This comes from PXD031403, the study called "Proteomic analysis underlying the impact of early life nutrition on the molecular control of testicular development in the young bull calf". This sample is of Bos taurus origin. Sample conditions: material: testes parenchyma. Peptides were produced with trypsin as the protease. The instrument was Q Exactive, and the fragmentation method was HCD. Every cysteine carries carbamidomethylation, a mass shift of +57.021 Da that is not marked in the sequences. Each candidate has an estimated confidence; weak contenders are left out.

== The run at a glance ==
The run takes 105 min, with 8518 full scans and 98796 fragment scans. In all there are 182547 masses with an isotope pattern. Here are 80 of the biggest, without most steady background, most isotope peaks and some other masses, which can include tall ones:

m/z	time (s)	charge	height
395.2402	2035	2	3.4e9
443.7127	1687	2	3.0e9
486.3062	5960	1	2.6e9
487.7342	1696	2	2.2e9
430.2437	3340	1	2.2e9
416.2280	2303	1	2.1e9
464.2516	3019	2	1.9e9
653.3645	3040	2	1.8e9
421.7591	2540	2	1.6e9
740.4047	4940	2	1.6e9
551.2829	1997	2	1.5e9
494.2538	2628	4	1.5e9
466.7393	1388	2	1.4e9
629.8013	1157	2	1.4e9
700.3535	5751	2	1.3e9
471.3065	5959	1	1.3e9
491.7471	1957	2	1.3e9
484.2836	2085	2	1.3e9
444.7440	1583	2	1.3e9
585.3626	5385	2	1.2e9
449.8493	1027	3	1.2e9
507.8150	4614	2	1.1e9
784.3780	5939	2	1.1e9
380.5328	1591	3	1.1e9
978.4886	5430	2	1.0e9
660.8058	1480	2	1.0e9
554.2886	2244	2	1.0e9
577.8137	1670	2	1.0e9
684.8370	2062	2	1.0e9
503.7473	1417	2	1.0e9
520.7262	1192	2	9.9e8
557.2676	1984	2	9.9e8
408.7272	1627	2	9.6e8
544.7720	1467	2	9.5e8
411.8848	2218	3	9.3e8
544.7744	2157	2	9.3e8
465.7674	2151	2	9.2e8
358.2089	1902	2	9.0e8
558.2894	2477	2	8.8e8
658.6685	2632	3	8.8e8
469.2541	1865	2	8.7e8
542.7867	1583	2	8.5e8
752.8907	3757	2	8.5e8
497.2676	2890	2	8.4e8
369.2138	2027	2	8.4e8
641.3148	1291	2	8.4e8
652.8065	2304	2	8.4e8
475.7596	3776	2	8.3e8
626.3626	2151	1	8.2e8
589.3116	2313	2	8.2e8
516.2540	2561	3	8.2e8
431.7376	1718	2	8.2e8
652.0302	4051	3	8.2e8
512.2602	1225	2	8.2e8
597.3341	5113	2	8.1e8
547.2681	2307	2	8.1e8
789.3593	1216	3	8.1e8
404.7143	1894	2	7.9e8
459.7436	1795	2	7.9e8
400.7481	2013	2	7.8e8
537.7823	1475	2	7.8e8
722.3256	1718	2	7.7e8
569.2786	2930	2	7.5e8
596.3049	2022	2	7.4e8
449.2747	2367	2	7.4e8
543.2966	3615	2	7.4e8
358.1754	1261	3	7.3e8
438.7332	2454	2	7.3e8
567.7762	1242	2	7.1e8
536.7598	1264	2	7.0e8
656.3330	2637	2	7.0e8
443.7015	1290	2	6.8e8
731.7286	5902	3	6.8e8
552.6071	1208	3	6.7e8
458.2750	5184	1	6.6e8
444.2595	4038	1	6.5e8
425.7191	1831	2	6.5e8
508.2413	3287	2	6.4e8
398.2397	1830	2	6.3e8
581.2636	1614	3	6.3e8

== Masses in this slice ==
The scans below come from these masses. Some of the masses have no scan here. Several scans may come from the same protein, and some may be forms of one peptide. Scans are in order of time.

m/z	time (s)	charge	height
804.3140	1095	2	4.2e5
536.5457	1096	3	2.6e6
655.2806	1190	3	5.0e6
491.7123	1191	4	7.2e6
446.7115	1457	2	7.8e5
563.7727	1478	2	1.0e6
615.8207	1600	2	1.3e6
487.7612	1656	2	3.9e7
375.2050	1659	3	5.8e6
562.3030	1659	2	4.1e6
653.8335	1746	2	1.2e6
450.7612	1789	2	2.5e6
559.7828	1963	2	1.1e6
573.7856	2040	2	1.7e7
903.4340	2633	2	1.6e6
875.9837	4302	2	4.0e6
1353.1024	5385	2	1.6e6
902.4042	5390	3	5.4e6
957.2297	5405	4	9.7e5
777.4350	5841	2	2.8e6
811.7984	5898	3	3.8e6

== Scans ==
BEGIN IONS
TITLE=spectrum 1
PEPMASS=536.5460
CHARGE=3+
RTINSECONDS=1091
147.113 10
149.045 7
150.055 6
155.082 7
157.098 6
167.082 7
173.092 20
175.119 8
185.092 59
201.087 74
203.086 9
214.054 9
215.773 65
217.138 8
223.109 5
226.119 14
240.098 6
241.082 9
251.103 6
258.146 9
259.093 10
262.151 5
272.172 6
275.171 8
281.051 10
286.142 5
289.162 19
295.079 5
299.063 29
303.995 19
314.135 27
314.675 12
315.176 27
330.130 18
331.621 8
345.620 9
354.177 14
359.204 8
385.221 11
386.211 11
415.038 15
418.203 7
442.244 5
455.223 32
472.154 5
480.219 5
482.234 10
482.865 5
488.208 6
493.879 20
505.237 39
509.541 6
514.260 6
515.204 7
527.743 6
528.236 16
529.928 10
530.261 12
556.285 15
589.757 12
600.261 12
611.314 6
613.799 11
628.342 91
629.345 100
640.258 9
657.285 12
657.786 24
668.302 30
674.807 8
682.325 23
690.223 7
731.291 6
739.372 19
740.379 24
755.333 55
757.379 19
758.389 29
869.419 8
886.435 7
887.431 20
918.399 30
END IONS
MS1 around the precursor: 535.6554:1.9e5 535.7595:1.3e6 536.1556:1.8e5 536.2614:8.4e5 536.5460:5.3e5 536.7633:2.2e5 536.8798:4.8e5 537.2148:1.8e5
What each peak is:
- 175.119: y(1)
- 289.162: y(2)
- 295.079: b(2)
- 345.620: b(6)++
- 418.203: y(3)
- 488.208: y(4)-NH3
- 505.237: y(4)
- 528.236: y(8)++
- 600.261: y(10)++
- 657.285: y(11)++
- 668.302: y(5)
- 690.223: b(6)
- 755.333: y(6)
- 918.399: y(7)
Match: M(+15.99)M(+15.99)NGSHYSYSENR - 0.99
Source protein: Parkinson disease protein 7 homolog (PARK7, Q5E946)

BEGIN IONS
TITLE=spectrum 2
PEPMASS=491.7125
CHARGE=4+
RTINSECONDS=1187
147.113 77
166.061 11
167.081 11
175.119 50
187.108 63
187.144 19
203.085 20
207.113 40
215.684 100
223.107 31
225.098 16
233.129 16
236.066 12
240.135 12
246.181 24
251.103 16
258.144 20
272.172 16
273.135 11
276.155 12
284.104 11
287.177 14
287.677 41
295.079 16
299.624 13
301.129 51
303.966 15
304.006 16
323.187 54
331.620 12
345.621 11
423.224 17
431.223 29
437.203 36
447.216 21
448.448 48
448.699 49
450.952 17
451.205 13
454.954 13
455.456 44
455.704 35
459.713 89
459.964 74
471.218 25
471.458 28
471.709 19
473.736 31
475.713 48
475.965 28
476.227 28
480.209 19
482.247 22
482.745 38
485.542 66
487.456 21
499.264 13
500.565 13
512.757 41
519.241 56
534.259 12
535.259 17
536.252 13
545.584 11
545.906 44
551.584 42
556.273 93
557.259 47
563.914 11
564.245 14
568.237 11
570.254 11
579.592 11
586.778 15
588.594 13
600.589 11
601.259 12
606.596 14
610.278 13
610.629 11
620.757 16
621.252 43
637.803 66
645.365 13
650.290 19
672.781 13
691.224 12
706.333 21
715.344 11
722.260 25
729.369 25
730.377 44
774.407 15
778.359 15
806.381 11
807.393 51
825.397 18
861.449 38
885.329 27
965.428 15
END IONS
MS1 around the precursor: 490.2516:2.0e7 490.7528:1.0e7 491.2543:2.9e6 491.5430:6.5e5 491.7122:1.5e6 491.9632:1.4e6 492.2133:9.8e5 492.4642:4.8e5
Against scan 1, the neutral mass is about 356.20 Da heavier. Shared peaks include that scan's b(2) and b(6)++. Shifted by that mass, divided by the ion's charge: scan 1's y(2) to 645.365 (y(5) here), y(3) to 774.407 (y(6) here), y(4) to 861.449 (y(7) here), y(8)++ to 706.333 (y(11)++ here), y(10)++ to 778.359 (y(13)++ here).
What each peak is:
- 147.113: y(1)
- 258.144: y(2)-H2O
- 276.155: y(2)
- 295.079: b(2)
- 323.187: y(5)++
- 345.621: b(6)++
- 431.223: y(7)++
- 454.954: y(15)++++
- 471.218: y(11)+++
- 475.713: p-CH4SO++++
- 475.965: p-CH4SO++++ M+1
- 487.456: p-NH3++++
- 499.264: internal ENRV
- 512.757: y(8)++
- 519.241: y(13)+++
- 556.273: y(9)++
- 557.259: y(14)+++
- 637.803: y(10)++
- 645.365: y(5)
- 706.333: y(11)++
- 774.407: y(6)
- 778.359: y(13)++
- 861.449: y(7)
Match: M(+15.99)M(+15.99)NGSHYSYSENRVEK - 0.99
Source protein: Parkinson disease protein 7 homolog (PARK7, Q5E946)

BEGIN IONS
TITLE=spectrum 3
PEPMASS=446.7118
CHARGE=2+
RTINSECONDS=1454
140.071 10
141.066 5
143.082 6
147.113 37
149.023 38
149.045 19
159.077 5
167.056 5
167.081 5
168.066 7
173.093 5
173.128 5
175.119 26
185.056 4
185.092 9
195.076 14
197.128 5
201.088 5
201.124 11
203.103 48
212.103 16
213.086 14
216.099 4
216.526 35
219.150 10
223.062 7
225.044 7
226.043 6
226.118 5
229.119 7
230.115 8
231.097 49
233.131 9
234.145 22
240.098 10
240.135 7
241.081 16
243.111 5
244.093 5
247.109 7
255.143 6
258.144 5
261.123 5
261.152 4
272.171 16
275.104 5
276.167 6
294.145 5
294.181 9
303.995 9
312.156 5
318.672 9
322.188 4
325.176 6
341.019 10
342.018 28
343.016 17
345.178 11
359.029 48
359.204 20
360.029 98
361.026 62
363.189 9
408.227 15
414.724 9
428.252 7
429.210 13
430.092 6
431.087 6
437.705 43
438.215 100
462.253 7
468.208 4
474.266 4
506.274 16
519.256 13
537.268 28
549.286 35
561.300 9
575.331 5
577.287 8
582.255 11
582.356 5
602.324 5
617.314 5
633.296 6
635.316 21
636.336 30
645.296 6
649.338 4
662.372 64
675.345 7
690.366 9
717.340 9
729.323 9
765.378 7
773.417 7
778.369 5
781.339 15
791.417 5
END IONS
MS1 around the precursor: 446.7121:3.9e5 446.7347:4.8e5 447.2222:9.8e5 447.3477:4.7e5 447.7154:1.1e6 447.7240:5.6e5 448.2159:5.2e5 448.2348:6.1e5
What each peak is:
- 175.119: y(1)
- 230.115: a(2)
- 240.098: b(2)-H2O
- 241.081: b(2)-NH3
- 255.143: y(2)-NH3
- 272.171: y(2)
- 359.204: y(3)
- 437.705: p-H2O++
- 506.274: y(4)
- 635.316: y(5)
Match: QEEFSPR - 0.90
Source protein: Nuclear receptor corepressor 1 (NCOR1, A0AAA9RZH3)
Likely co-fragmented peptide: TEISVESK, 2+, precursor 446.73. Ions: y(1) 147.113, b(2) 231.097, y(2) 234.145, y(3) 363.189, y(5) 549.286, y(6) 662.372, y(7) 791.417

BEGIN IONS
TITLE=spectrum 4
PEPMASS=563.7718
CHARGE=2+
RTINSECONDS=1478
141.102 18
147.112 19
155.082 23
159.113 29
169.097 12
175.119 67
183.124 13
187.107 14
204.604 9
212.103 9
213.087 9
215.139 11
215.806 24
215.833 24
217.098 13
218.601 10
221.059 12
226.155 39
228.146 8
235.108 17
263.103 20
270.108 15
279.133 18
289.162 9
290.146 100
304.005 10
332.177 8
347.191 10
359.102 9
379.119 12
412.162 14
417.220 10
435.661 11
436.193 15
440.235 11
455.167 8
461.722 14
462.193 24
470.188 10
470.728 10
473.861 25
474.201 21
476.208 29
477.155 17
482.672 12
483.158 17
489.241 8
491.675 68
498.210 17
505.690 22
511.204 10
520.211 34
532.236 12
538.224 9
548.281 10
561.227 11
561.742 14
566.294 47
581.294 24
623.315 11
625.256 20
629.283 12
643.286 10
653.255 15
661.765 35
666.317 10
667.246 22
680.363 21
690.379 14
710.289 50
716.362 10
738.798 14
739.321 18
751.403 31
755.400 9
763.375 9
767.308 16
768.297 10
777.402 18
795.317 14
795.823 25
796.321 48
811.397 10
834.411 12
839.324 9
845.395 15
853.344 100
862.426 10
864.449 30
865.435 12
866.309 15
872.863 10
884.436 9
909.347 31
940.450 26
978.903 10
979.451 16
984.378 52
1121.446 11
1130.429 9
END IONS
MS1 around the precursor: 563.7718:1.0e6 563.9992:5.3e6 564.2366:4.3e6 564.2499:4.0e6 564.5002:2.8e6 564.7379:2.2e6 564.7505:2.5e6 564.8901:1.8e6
What each peak is:
- 147.112: y(1)
- 235.108: a(2)
- 263.103: b(2)
- 690.379: y(7)
- 777.402: y(8)
- 796.321: b(8)
- 864.449: y(9)
- 979.451: y(10)
Match: FDSSSGQSAIK - 0.90
Source protein: Nuclear receptor corepressor 1 (NCOR1, A0AAA9RZH3)

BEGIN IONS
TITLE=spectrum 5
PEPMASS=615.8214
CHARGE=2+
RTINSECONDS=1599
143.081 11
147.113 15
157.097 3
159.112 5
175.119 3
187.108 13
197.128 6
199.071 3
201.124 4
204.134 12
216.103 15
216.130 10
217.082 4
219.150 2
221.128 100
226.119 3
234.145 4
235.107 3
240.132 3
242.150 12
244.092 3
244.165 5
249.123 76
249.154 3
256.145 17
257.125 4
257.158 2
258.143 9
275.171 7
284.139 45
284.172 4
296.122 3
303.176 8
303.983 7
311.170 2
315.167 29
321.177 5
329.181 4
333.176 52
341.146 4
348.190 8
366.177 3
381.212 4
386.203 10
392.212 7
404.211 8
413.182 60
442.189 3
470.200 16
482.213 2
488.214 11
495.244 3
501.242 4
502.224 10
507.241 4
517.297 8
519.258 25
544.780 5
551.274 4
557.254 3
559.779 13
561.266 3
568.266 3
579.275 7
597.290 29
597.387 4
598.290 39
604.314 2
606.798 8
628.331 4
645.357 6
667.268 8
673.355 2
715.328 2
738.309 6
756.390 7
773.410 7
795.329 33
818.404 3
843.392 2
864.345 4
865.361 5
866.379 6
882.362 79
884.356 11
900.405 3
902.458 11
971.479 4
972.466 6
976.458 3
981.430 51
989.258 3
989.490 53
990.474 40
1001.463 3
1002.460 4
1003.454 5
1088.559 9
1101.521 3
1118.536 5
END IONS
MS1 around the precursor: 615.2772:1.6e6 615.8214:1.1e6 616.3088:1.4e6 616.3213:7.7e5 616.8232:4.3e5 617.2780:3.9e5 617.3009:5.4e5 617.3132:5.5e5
What each peak is:
- 143.081: b(2)
- 147.113: y(1)
- 242.150: b(3)
- 258.143: y(2)-NH3
- 275.171: y(2)
- 311.170: b(4)-H2O
- 329.181: b(4)
- 386.203: y(3)-H2O
- 404.211: y(3)
- 495.244: y(8)++
- 517.297: y(4)
- 544.780: y(9)++
- 568.266: b(6)-H2O
- 628.331: y(5)-NH3
- 645.357: y(5)
- 756.390: y(6)-NH3
- 773.410: y(6)
- 902.458: y(7)
- 971.479: y(8)-H2O
- 972.466: y(8)-NH3
- 989.490: y(8)
- 1088.559: y(9)
Match: AAVSEQQLEQK - 0.99
Source protein: Nuclear receptor corepressor 1 (NCOR1, A0AAA9RZH3)
Likely co-fragmented peptide: TFVSGACDASSK, 2+, precursor 615.28. Ions: y(2) 234.145, b(2) 249.123, y(3) 321.177, b(3) 348.190, y(4) 392.212, y(5) 507.241, y(6) 667.268, y(7) 738.309, y(8) 795.329, y(9) 882.362, y(10) 981.430

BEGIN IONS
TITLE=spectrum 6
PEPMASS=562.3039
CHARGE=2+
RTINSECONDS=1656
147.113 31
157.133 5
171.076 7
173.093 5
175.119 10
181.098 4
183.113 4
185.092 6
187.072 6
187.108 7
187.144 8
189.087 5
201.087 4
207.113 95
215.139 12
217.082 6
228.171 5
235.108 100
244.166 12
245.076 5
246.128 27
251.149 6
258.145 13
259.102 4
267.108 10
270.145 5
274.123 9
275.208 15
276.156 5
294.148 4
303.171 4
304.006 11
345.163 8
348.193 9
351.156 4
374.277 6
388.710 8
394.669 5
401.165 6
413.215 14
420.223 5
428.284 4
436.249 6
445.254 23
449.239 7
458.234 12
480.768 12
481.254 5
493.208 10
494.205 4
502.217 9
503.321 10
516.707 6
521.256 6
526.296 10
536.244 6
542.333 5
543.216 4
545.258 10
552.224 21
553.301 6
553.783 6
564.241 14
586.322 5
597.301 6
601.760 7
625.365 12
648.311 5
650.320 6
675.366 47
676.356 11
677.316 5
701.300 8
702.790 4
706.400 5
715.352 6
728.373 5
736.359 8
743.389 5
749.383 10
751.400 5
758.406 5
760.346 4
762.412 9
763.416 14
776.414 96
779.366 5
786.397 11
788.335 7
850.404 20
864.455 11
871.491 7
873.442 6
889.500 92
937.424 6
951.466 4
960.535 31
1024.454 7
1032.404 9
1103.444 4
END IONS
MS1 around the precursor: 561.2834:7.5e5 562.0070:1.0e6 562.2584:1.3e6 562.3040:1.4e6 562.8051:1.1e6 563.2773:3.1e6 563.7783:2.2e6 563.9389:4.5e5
What each peak is:
- 147.113: y(1)
- 187.144: internal LT-CO
- 207.113: a(2)
- 215.139: internal LT
- 217.082: internal DE-CO
- 228.171: internal VK
- 235.108: b(2)
- 245.076: internal DE
- 275.208: y(2)
- 348.193: b(3)
- 374.277: y(3)
- 388.710: y(7)++
- 401.165: internal GDEV
- 436.249: y(8)-H2O++
- 445.254: y(8)++
- 449.239: b(4)
- 480.768: y(9)++
- 503.321: y(4)
- 553.301: p-H2O++
- 553.783: p-NH3++
- 675.366: y(6)
- 758.406: y(7)-H2O
- 776.414: y(7)
- 871.491: y(8)-H2O
- 889.500: y(8)
- 960.535: y(9)
Match: YALTGDEVKK - 0.99
Source protein: Small ribosomal subunit protein eS4 (RPS4, P79103)

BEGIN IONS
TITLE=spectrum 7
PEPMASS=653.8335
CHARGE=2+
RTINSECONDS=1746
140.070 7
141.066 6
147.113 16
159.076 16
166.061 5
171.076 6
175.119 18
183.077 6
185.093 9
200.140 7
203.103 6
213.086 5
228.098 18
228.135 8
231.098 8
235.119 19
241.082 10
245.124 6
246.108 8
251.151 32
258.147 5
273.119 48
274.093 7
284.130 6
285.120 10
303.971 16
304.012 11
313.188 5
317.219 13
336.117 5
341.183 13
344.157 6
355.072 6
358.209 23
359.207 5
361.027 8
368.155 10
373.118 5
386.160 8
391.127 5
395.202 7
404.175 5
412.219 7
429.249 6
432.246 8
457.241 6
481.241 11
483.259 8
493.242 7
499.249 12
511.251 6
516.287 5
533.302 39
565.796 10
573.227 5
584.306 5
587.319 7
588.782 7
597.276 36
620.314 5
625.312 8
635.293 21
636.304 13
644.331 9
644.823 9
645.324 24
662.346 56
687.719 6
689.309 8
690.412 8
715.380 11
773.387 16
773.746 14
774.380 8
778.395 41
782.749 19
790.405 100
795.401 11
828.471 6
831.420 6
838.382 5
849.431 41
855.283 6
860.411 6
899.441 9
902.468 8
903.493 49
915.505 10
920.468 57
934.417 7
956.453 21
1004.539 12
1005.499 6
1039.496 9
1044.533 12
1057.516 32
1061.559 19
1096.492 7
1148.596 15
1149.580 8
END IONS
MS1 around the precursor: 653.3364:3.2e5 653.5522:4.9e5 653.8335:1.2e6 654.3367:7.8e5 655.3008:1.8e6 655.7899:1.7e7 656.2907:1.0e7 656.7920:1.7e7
What each peak is:
- 141.066: b(2)-H2O
- 159.076: b(2)
- 175.119: y(1)
- 228.098: b(3)-H2O
- 246.108: b(3)
- 258.147: internal GSI
- 285.120: b(4)-H2O
- 404.175: b(5)
- 499.249: b(6)-H2O
- 533.302: y(5)
- 565.796: y(11)-H2O++
- 644.331: y(6)-H2O
- 644.823: p-H2O++
- 645.324: b(7)
- 662.346: y(6)
- 773.387: y(7)-NH3
- 790.405: y(7)
- 903.493: y(8)
- 1004.539: y(9)
- 1044.533: y(10)-NH3
- 1061.559: y(10)
- 1148.596: y(11)
Match: GTSGTIQEGSITR - 0.99
Source protein: Nuclear receptor corepressor 1 (NCOR1, A0AAA9RZH3)

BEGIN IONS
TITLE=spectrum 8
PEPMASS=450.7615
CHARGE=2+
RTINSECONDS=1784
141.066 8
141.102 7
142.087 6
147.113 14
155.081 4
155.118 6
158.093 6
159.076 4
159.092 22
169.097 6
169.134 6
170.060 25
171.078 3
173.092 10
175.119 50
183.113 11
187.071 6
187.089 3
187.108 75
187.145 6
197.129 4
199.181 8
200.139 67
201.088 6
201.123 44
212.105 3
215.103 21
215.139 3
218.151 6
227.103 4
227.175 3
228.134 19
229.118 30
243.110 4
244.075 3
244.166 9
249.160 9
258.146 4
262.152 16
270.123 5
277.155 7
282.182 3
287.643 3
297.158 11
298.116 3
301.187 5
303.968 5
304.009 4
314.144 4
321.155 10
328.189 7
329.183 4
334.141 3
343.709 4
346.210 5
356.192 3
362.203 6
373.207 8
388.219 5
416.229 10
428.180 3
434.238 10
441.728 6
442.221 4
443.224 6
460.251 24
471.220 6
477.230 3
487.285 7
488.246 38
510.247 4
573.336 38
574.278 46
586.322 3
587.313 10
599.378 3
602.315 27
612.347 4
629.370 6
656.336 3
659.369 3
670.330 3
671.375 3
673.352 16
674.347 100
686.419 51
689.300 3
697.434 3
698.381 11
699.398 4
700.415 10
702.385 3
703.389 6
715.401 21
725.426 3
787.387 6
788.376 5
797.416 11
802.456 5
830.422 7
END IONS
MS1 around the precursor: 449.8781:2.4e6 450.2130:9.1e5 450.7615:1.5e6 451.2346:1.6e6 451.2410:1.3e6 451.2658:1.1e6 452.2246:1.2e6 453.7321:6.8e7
What each peak is:
- 147.113: y(1)
- 187.108: a(2)
- 200.139: y(2)-H2O
- 201.123: y(2)-NH3
- 215.103: b(2)
- 218.151: y(2)
- 314.144: internal NQA
- 328.189: b(3)
- 329.183: y(3)-NH3
- 343.709: y(6)++
- 346.210: y(3)
- 356.192: internal INQ
- 443.224: y(4)-NH3
- 460.251: y(4)
- 573.336: y(5)
- 686.419: y(6)
Match: DVIINQAK - 0.99
Source protein: Echinoderm microtubule-associated protein-like 4 (EML4, A0AAA9S0H3)

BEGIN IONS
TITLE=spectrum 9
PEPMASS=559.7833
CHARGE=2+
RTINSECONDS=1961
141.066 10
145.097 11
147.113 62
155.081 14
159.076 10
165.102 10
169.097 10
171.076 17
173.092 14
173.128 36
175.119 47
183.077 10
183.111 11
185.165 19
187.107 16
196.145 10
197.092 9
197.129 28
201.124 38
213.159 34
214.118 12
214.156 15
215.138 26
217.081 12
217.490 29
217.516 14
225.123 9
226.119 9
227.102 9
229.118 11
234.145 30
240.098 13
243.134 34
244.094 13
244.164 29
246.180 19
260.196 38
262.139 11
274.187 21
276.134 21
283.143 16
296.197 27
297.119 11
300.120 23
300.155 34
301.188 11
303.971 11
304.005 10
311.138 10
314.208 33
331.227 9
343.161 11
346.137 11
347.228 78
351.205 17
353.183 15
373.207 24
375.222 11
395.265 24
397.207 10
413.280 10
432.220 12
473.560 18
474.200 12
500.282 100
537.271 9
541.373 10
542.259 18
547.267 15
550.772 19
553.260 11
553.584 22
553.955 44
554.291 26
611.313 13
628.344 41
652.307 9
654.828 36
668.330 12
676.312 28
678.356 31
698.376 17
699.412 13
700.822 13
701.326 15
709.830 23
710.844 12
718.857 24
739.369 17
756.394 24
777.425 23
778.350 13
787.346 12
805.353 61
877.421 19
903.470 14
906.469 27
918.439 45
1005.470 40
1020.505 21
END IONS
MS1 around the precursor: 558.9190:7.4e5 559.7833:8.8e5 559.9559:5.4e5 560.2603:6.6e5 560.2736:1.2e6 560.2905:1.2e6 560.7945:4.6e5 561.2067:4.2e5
What each peak is:
- 147.113: y(1)
- 173.128: a(2)
- 183.111: b(2)-H2O
- 201.124: b(2)
- 296.197: b(3)-H2O
- 314.208: b(3)
- 373.207: y(3)
- 547.267: y(5)
- 550.772: p-H2O++
- 676.312: y(6)
- 787.346: y(7)-H2O
- 805.353: y(7)
- 918.439: y(8)
- 1005.470: y(9)
Match: LSIEESSPEK - 0.99
Source protein: Nuclear receptor corepressor 1 (NCOR1, A0AAA9RZH3)

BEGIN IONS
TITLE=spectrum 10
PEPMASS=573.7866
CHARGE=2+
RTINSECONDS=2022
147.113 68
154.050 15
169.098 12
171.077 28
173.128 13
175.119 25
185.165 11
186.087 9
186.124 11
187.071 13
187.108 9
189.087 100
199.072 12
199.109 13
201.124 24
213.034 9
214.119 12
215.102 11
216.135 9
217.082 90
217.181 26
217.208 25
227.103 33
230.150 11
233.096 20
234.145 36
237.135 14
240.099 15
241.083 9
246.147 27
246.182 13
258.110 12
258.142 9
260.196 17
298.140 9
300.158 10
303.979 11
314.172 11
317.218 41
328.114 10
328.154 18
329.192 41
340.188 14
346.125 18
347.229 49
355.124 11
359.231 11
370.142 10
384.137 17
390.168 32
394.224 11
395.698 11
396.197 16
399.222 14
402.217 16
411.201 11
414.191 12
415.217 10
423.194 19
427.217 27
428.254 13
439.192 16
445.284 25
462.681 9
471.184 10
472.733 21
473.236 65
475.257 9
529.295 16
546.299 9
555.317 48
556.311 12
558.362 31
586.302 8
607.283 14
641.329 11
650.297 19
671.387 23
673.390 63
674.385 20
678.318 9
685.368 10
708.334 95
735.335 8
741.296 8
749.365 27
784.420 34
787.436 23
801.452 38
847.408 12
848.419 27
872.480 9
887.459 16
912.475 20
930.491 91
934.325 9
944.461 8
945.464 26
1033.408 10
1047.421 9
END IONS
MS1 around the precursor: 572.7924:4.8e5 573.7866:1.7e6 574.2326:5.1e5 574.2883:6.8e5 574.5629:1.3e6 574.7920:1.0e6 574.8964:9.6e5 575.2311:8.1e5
What each peak is:
- 147.113: y(1)
- 189.087: a(2)
- 199.072: b(2)-H2O
- 217.082: b(2)
- 260.196: y(2)
- 317.218: y(3)
- 328.114: b(3)-H2O
- 346.125: b(3)
- 428.254: y(4)-NH3
- 558.362: y(5)
- 673.390: y(6)
- 784.420: y(7)-NH3
- 801.452: y(7)
- 912.475: y(8)-H2O
- 930.491: y(8)
Match: SEEQDLQGLK - 0.99
Source protein: Methyl-CpG-binding protein 2 (MECP2, A0AAA9RUJ0)

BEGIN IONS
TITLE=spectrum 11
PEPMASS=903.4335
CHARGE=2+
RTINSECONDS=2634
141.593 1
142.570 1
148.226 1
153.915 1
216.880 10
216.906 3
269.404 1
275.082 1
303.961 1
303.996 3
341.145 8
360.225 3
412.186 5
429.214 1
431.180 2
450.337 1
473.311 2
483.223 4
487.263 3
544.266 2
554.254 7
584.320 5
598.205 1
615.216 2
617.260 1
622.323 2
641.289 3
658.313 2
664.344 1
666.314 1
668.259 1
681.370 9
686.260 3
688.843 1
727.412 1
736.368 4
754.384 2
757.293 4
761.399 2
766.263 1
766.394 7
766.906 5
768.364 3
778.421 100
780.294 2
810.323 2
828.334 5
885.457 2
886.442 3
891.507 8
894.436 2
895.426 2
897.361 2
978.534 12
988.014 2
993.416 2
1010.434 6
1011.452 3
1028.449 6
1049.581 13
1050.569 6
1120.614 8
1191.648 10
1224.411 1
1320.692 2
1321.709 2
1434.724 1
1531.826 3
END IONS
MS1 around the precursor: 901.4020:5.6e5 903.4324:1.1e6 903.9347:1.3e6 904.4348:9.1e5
What each peak is:
- 275.082: b(3)
- 341.145: internal PGGE
- 412.186: internal PGGEA
- 483.223: internal PGGEAA
- 487.263: y(5)
- 584.320: y(6)
- 615.216: b(7)
- 664.344: y(7)-NH3
- 681.370: y(7)
- 686.260: b(8)
- 757.293: b(9)
- 761.399: y(8)-NH3
- 766.394: y(17)++
- 778.421: y(8)
- 810.323: b(10)-H2O
- 828.334: b(10)
- 891.507: y(9)
- 894.436: p-H2O++
- 897.361: b(11)-H2O
- 978.534: y(10)
- 1010.434: b(12)-H2O
- 1028.449: b(12)
- 1049.581: y(11)
- 1120.614: y(12)
- 1191.648: y(13)
- 1320.692: y(14)
- 1434.724: y(16)
Match: GGCPGGEAAASLPPPPGGTR - 0.99
Source protein: Transcription factor BTF3 (BTF3, F6PWU2)

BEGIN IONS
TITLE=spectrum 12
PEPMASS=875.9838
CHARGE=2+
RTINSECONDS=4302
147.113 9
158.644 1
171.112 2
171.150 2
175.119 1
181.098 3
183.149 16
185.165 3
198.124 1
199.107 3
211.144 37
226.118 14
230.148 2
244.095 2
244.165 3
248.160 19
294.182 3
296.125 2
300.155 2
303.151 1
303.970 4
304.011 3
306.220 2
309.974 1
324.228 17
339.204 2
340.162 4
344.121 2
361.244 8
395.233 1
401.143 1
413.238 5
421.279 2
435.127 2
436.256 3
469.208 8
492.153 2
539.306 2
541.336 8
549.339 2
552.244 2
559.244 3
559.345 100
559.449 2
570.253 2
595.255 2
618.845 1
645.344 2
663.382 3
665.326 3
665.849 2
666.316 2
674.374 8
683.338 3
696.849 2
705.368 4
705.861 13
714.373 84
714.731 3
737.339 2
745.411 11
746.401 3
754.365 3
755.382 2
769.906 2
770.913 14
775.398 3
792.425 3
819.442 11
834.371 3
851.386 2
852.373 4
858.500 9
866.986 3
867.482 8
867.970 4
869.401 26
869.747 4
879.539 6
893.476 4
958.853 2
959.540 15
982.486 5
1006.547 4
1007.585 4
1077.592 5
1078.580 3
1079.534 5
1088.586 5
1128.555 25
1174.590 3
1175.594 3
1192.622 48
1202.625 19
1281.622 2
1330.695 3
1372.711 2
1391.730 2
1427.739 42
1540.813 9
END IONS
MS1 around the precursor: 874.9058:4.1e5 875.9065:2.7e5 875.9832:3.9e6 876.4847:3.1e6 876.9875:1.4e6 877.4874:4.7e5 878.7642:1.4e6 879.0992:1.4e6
What each peak is:
- 147.113: y(1)
- 171.112: internal PT-CO
- 181.098: internal PT-H2O
- 183.149: a(2)
- 198.124: internal PQ-CO
- 199.107: internal PT
- 211.144: b(2)
- 226.118: internal PQ
- 230.148: y(2)-H2O
- 244.095: internal NE
- 248.160: y(2)
- 300.155: internal LAD
- 306.220: b(3)-H2O
- 324.228: b(3)
- 339.204: internal LPQ
- 340.162: internal PQN
- 361.244: y(3)
- 413.238: internal PTLT
- 421.279: b(4)
- 436.256: internal PLPQ
- 469.208: internal PQNE
- 541.336: y(5)-H2O
- 549.339: b(5)
- 559.345: y(5)
- 570.253: internal PQNET
- 663.382: b(6)
- 665.849: y(12)++
- 674.374: y(6)
- 683.338: internal PQNETL
- 705.368: y(13)-H2O++
- 705.861: y(13)-NH3++
- 714.373: y(13)++
- 745.411: y(7)
- 770.913: y(14)++
- 775.398: b(7)-NH3
- 792.425: b(7)
- 819.442: y(15)++
- 858.500: y(8)
- 893.476: b(8)
- 959.540: y(9)
- 1006.547: b(9)
- 1077.592: b(10)
- 1088.586: y(10)
- 1175.594: b(11)-NH3
- 1192.622: b(11)
- 1202.625: y(11)
- 1330.695: y(12)
- 1372.711: b(13)-H2O
- 1427.739: y(13)
- 1540.813: y(14)
Match: LPLPQNETLADPTLTK - 0.99
Source protein: Echinoderm microtubule-associated protein-like 4 (EML4, A0AAA9S0H3)

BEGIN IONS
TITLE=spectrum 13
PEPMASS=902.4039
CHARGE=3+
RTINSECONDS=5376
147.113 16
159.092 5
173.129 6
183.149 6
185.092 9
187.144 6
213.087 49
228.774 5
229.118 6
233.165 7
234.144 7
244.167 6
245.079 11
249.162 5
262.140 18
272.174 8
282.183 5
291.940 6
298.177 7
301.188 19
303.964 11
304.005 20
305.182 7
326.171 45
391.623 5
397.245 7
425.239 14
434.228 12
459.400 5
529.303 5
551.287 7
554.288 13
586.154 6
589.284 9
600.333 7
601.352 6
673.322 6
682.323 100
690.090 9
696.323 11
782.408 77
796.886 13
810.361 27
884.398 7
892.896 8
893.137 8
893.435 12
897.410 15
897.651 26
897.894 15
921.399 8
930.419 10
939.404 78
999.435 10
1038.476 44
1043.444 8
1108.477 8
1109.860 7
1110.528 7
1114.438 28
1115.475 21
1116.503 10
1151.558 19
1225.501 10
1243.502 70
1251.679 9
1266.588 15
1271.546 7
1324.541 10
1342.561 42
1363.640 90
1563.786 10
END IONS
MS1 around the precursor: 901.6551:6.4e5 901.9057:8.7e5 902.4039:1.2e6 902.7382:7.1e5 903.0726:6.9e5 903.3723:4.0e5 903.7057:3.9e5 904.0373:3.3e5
What each peak is:
- 147.113: y(1)
- 185.092: internal PD-CO
- 213.087: internal PD
- 229.118: internal EV
- 234.144: y(2)
- 245.079: internal ED
- 282.183: b(3)
- 305.182: y(3)
- 326.171: internal EVP
- 425.239: internal VPDL
- 434.228: y(4)
- 673.322: y(12)-H2O++
- 682.323: y(12)++
- 696.323: y(6)
- 810.361: y(7)
- 884.398: b(9)
- 921.399: y(8)-H2O
- 939.404: y(8)
- 999.435: b(10)
- 1038.476: y(9)
- 1114.438: b(11)
- 1151.558: y(10)
- 1225.501: b(12)-H2O
- 1243.502: b(12)
- 1266.588: y(11)
- 1324.541: b(13)-H2O
- 1342.561: b(13)
- 1363.640: y(12)
Match: APLATGEEDDDEVPDLVENFDEASK - 0.99
Source protein: Transcription factor BTF3 (BTF3, F6PWU2)

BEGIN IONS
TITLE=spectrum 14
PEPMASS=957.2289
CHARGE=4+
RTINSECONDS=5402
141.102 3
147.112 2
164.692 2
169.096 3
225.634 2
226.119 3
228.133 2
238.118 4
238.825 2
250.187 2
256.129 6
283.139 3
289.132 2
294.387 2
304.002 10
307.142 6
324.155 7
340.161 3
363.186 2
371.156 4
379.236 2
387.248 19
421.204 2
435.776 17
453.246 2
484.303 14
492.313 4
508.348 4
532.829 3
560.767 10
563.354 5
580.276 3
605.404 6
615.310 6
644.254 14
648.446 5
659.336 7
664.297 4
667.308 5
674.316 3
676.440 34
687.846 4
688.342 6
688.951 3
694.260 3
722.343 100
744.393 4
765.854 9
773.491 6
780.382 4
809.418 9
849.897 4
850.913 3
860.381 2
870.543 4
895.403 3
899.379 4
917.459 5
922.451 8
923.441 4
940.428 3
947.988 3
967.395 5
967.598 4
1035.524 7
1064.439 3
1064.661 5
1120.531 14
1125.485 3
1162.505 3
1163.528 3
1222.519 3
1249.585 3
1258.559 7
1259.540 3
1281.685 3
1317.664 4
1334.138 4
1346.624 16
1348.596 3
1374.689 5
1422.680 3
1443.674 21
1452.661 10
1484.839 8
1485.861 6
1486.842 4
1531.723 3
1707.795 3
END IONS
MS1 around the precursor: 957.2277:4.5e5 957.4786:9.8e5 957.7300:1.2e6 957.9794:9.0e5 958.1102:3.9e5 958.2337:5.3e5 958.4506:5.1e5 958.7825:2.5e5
What each peak is:
- 141.102: a(2)
- 147.112: y(1)
- 169.096: b(2)
- 226.119: internal PQ
- 238.118: y(4)-H2O++
- 256.129: internal PAS
- 289.132: y(2)-H2O
- 307.142: y(2)
- 324.155: internal PPE
- 371.156: internal DPAS
- 379.236: internal PAPL
- 560.767: y(10)++
- 563.354: b(6)
- 580.276: y(5)
- 605.404: internal PAPLLL
- 615.310: internal PPPPPE
- 644.254: internal PQSSED
- 648.446: a(7)
- 664.297: internal PPEPQD
- 667.308: y(6)
- 676.440: b(7)
- 722.343: y(13)++
- 765.854: y(14)++
- 773.491: b(8)
- 780.382: y(7)
- 849.897: y(16)++
- 870.543: b(9)
- 967.598: b(10)
- 1064.661: b(11)
- 1120.531: y(10)
- 1162.505: y(22)-H2O++
- 1249.585: y(11)
- 1346.624: y(12)
- 1443.674: y(13)
- 1484.839: b(15)
Match: APAPLLLPPPPPPPEPQSSEDPASPPEPQDLSSSVCK - 0.99
Source protein: Methyl-CpG-binding protein 2 (MECP2, A0AAA9RUJ0)

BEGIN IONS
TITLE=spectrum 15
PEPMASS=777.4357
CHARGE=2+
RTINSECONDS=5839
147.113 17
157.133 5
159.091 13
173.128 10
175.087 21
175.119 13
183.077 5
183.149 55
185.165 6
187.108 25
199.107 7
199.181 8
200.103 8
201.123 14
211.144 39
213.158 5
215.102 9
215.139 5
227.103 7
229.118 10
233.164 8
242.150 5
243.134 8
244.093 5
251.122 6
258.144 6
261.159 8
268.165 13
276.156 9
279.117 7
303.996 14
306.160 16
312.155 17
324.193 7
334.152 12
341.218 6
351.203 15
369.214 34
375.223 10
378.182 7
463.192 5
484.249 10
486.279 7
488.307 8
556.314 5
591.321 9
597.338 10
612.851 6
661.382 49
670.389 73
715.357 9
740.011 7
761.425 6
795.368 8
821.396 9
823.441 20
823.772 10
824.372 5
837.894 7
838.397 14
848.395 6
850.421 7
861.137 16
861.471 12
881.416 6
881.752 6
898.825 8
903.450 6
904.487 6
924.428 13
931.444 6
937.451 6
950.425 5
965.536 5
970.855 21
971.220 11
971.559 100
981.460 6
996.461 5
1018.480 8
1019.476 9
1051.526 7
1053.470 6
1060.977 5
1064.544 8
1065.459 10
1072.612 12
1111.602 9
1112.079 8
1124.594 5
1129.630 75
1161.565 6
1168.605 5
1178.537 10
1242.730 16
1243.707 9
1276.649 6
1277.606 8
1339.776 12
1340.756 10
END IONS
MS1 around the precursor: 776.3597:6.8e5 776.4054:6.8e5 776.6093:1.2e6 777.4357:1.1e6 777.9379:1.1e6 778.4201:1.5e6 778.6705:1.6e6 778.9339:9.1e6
What each peak is:
- 147.113: y(1)
- 187.108: a(2)
- 215.102: b(2)
- 258.144: y(2)-H2O
- 268.165: internal PLG
- 276.156: y(2)
- 312.155: b(3)
- 369.214: internal PLGT
- 375.223: y(3)
- 486.279: y(8)++
- 488.307: y(4)
- 556.314: y(10)-H2O++
- 612.851: y(11)-H2O++
- 661.382: y(12)-H2O++
- 670.389: y(12)++
- 761.425: y(6)
- 971.559: y(8)
- 1072.612: y(9)
- 1111.602: y(10)-H2O
- 1129.630: y(10)
- 1242.730: y(11)
- 1339.776: y(12)
Match: DVPLGTPLCIIVEK - 0.99
Source protein: Dihydrolipoyllysine-residue acetyltransferase component of pyruvate dehydrogenase complex (DLAT, P11180)
Likely co-fragmented peptide: MFVLDEADEMLSR, 2+, precursor 778.36. Ions: y(1) 175.119, b(2) 279.117, b(3) 378.182, y(8) 950.425, y(9) 1065.459, y(10) 1178.537, y(11) 1277.606

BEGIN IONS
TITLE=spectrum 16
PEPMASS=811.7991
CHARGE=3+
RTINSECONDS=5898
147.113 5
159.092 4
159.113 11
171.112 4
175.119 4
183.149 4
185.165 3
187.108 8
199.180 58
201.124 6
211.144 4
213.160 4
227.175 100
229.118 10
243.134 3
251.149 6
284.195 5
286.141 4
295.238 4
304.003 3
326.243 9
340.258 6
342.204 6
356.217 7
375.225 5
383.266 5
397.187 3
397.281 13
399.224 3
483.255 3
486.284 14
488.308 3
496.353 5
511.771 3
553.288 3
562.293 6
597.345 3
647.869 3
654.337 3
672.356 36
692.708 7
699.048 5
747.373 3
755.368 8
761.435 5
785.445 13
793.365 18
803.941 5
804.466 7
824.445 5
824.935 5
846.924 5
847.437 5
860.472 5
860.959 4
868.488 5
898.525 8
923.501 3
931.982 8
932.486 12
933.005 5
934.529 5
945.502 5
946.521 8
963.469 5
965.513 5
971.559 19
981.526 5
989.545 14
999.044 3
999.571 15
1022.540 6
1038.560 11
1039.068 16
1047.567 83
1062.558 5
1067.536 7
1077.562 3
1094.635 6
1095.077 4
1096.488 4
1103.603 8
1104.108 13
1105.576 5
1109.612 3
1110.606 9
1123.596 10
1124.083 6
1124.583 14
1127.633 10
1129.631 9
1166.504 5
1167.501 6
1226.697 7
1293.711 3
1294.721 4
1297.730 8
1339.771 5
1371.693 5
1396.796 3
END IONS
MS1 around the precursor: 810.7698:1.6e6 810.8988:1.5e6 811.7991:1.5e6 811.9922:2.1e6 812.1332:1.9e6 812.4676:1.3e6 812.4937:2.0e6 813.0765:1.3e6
Against scan 15, this peptide measures about 879.52 Da heavier. Shared peaks include that scan's y(1), y(3), y(4), y(8), y(8)++, y(10) and y(12). Shifted by that mass: that scan's b(2) to 1094.635 (b(10) here).
What each peak is:
- 147.113: y(1)
- 171.112: internal LG
- 183.149: internal IP-CO
- 185.165: internal IV-CO
- 199.180: a(2)
- 201.124: internal VE-CO
- 211.144: internal IP
- 213.160: internal IV
- 227.175: b(2)
- 229.118: internal VE
- 340.258: b(3)
- 342.204: internal IVE
- 375.225: y(3)
- 486.284: y(8)++
- 488.308: y(4)
- 597.345: internal PLCII
- 934.529: y(17)++
- 971.559: y(8)
- 999.044: y(18)++
- 1038.560: y(19)-H2O++
- 1039.068: y(19)-H2O++ M+1
- 1047.567: y(19)++
- 1094.635: b(10)
- 1104.108: y(20)++
- 1129.631: y(10)
- 1339.771: y(12)
Match: ILIPEGTRDVPLGTPLCIIVEK - 0.99
Source protein: Dihydrolipoyllysine-residue acetyltransferase component of pyruvate dehydrogenase complex (DLAT, P11180)
Likely co-fragmented peptide: LIVAVQTLIPIDEAK, 2+, precursor 811.99. Ions: b(3) 326.243, b(4) 397.281, b(5) 496.353, y(6) 672.356, y(7) 785.445, y(8) 898.525, y(9) 999.571, y(10) 1127.633, y(11) 1226.697, y(12) 1297.730

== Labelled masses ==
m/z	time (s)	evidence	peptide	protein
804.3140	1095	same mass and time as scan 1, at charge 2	M(+15.99)M(+15.99)NGSHYSYSENR	PARK7
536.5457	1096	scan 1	M(+15.99)M(+15.99)NGSHYSYSENR	PARK7
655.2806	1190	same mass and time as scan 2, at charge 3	M(+15.99)M(+15.99)NGSHYSYSENRVEK	PARK7
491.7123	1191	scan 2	M(+15.99)M(+15.99)NGSHYSYSENRVEK	PARK7
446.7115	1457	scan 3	QEEFSPR	NCOR1
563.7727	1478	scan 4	FDSSSGQSAIK	NCOR1
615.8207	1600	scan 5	AAVSEQQLEQK	NCOR1
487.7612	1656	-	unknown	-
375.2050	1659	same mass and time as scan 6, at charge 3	YALTGDEVKK	RPS4
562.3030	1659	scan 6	YALTGDEVKK	RPS4
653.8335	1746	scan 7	GTSGTIQEGSITR	NCOR1
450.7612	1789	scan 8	DVIINQAK	EML4
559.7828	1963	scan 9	LSIEESSPEK	NCOR1
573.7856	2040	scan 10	SEEQDLQGLK	MECP2
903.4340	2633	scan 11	GGCPGGEAAASLPPPPGGTR	BTF3
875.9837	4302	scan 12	LPLPQNETLADPTLTK	EML4
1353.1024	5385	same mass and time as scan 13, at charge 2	APLATGEEDDDEVPDLVENFDEASK	BTF3
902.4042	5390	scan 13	APLATGEEDDDEVPDLVENFDEASK	BTF3
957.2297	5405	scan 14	APAPLLLPPPPPPPEPQSSEDPASPPEPQDLSSSVCK	MECP2
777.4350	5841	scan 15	DVPLGTPLCIIVEK	DLAT
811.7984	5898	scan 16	ILIPEGTRDVPLGTPLCIIVEK	DLAT

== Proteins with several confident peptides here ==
- Scans 1 and 2: 2 peptides of Parkinson disease protein 7 homolog (PARK7, Q5E946). These scans cover residues 133-148 of its 189 residues.
- Scans 3, 4, 5, 7 and 9: 5 peptides of Nuclear receptor corepressor 1 (NCOR1, A0AAA9RZH3). These scans cover residues 1174-1180, 1201-1213, 1257-1266, 1457-1467 and 1920-1930 of its 2502 residues.
- Scans 8 and 12: 2 peptides of Echinoderm microtubule-associated protein-like 4 (EML4, A0AAA9S0H3). These scans cover residues 234-241 and 896-911 of its 1009 residues.
- Scans 10 and 14: 2 peptides of Methyl-CpG-binding protein 2 (MECP2, A0AAA9RUJ0). These scans cover residues 25-34 and 390-426 of its 498 residues.
- Scans 11 and 13: 2 peptides of Transcription factor BTF3 (BTF3, F6PWU2). These scans cover residues 20-39 and 178-202 of its 206 residues.
- Scans 15 and 16: 2 peptides of Dihydrolipoyllysine-residue acetyltransferase component of pyruvate dehydrogenase complex (DLAT, P11180). These scans cover residues 275-296 of its 647 residues.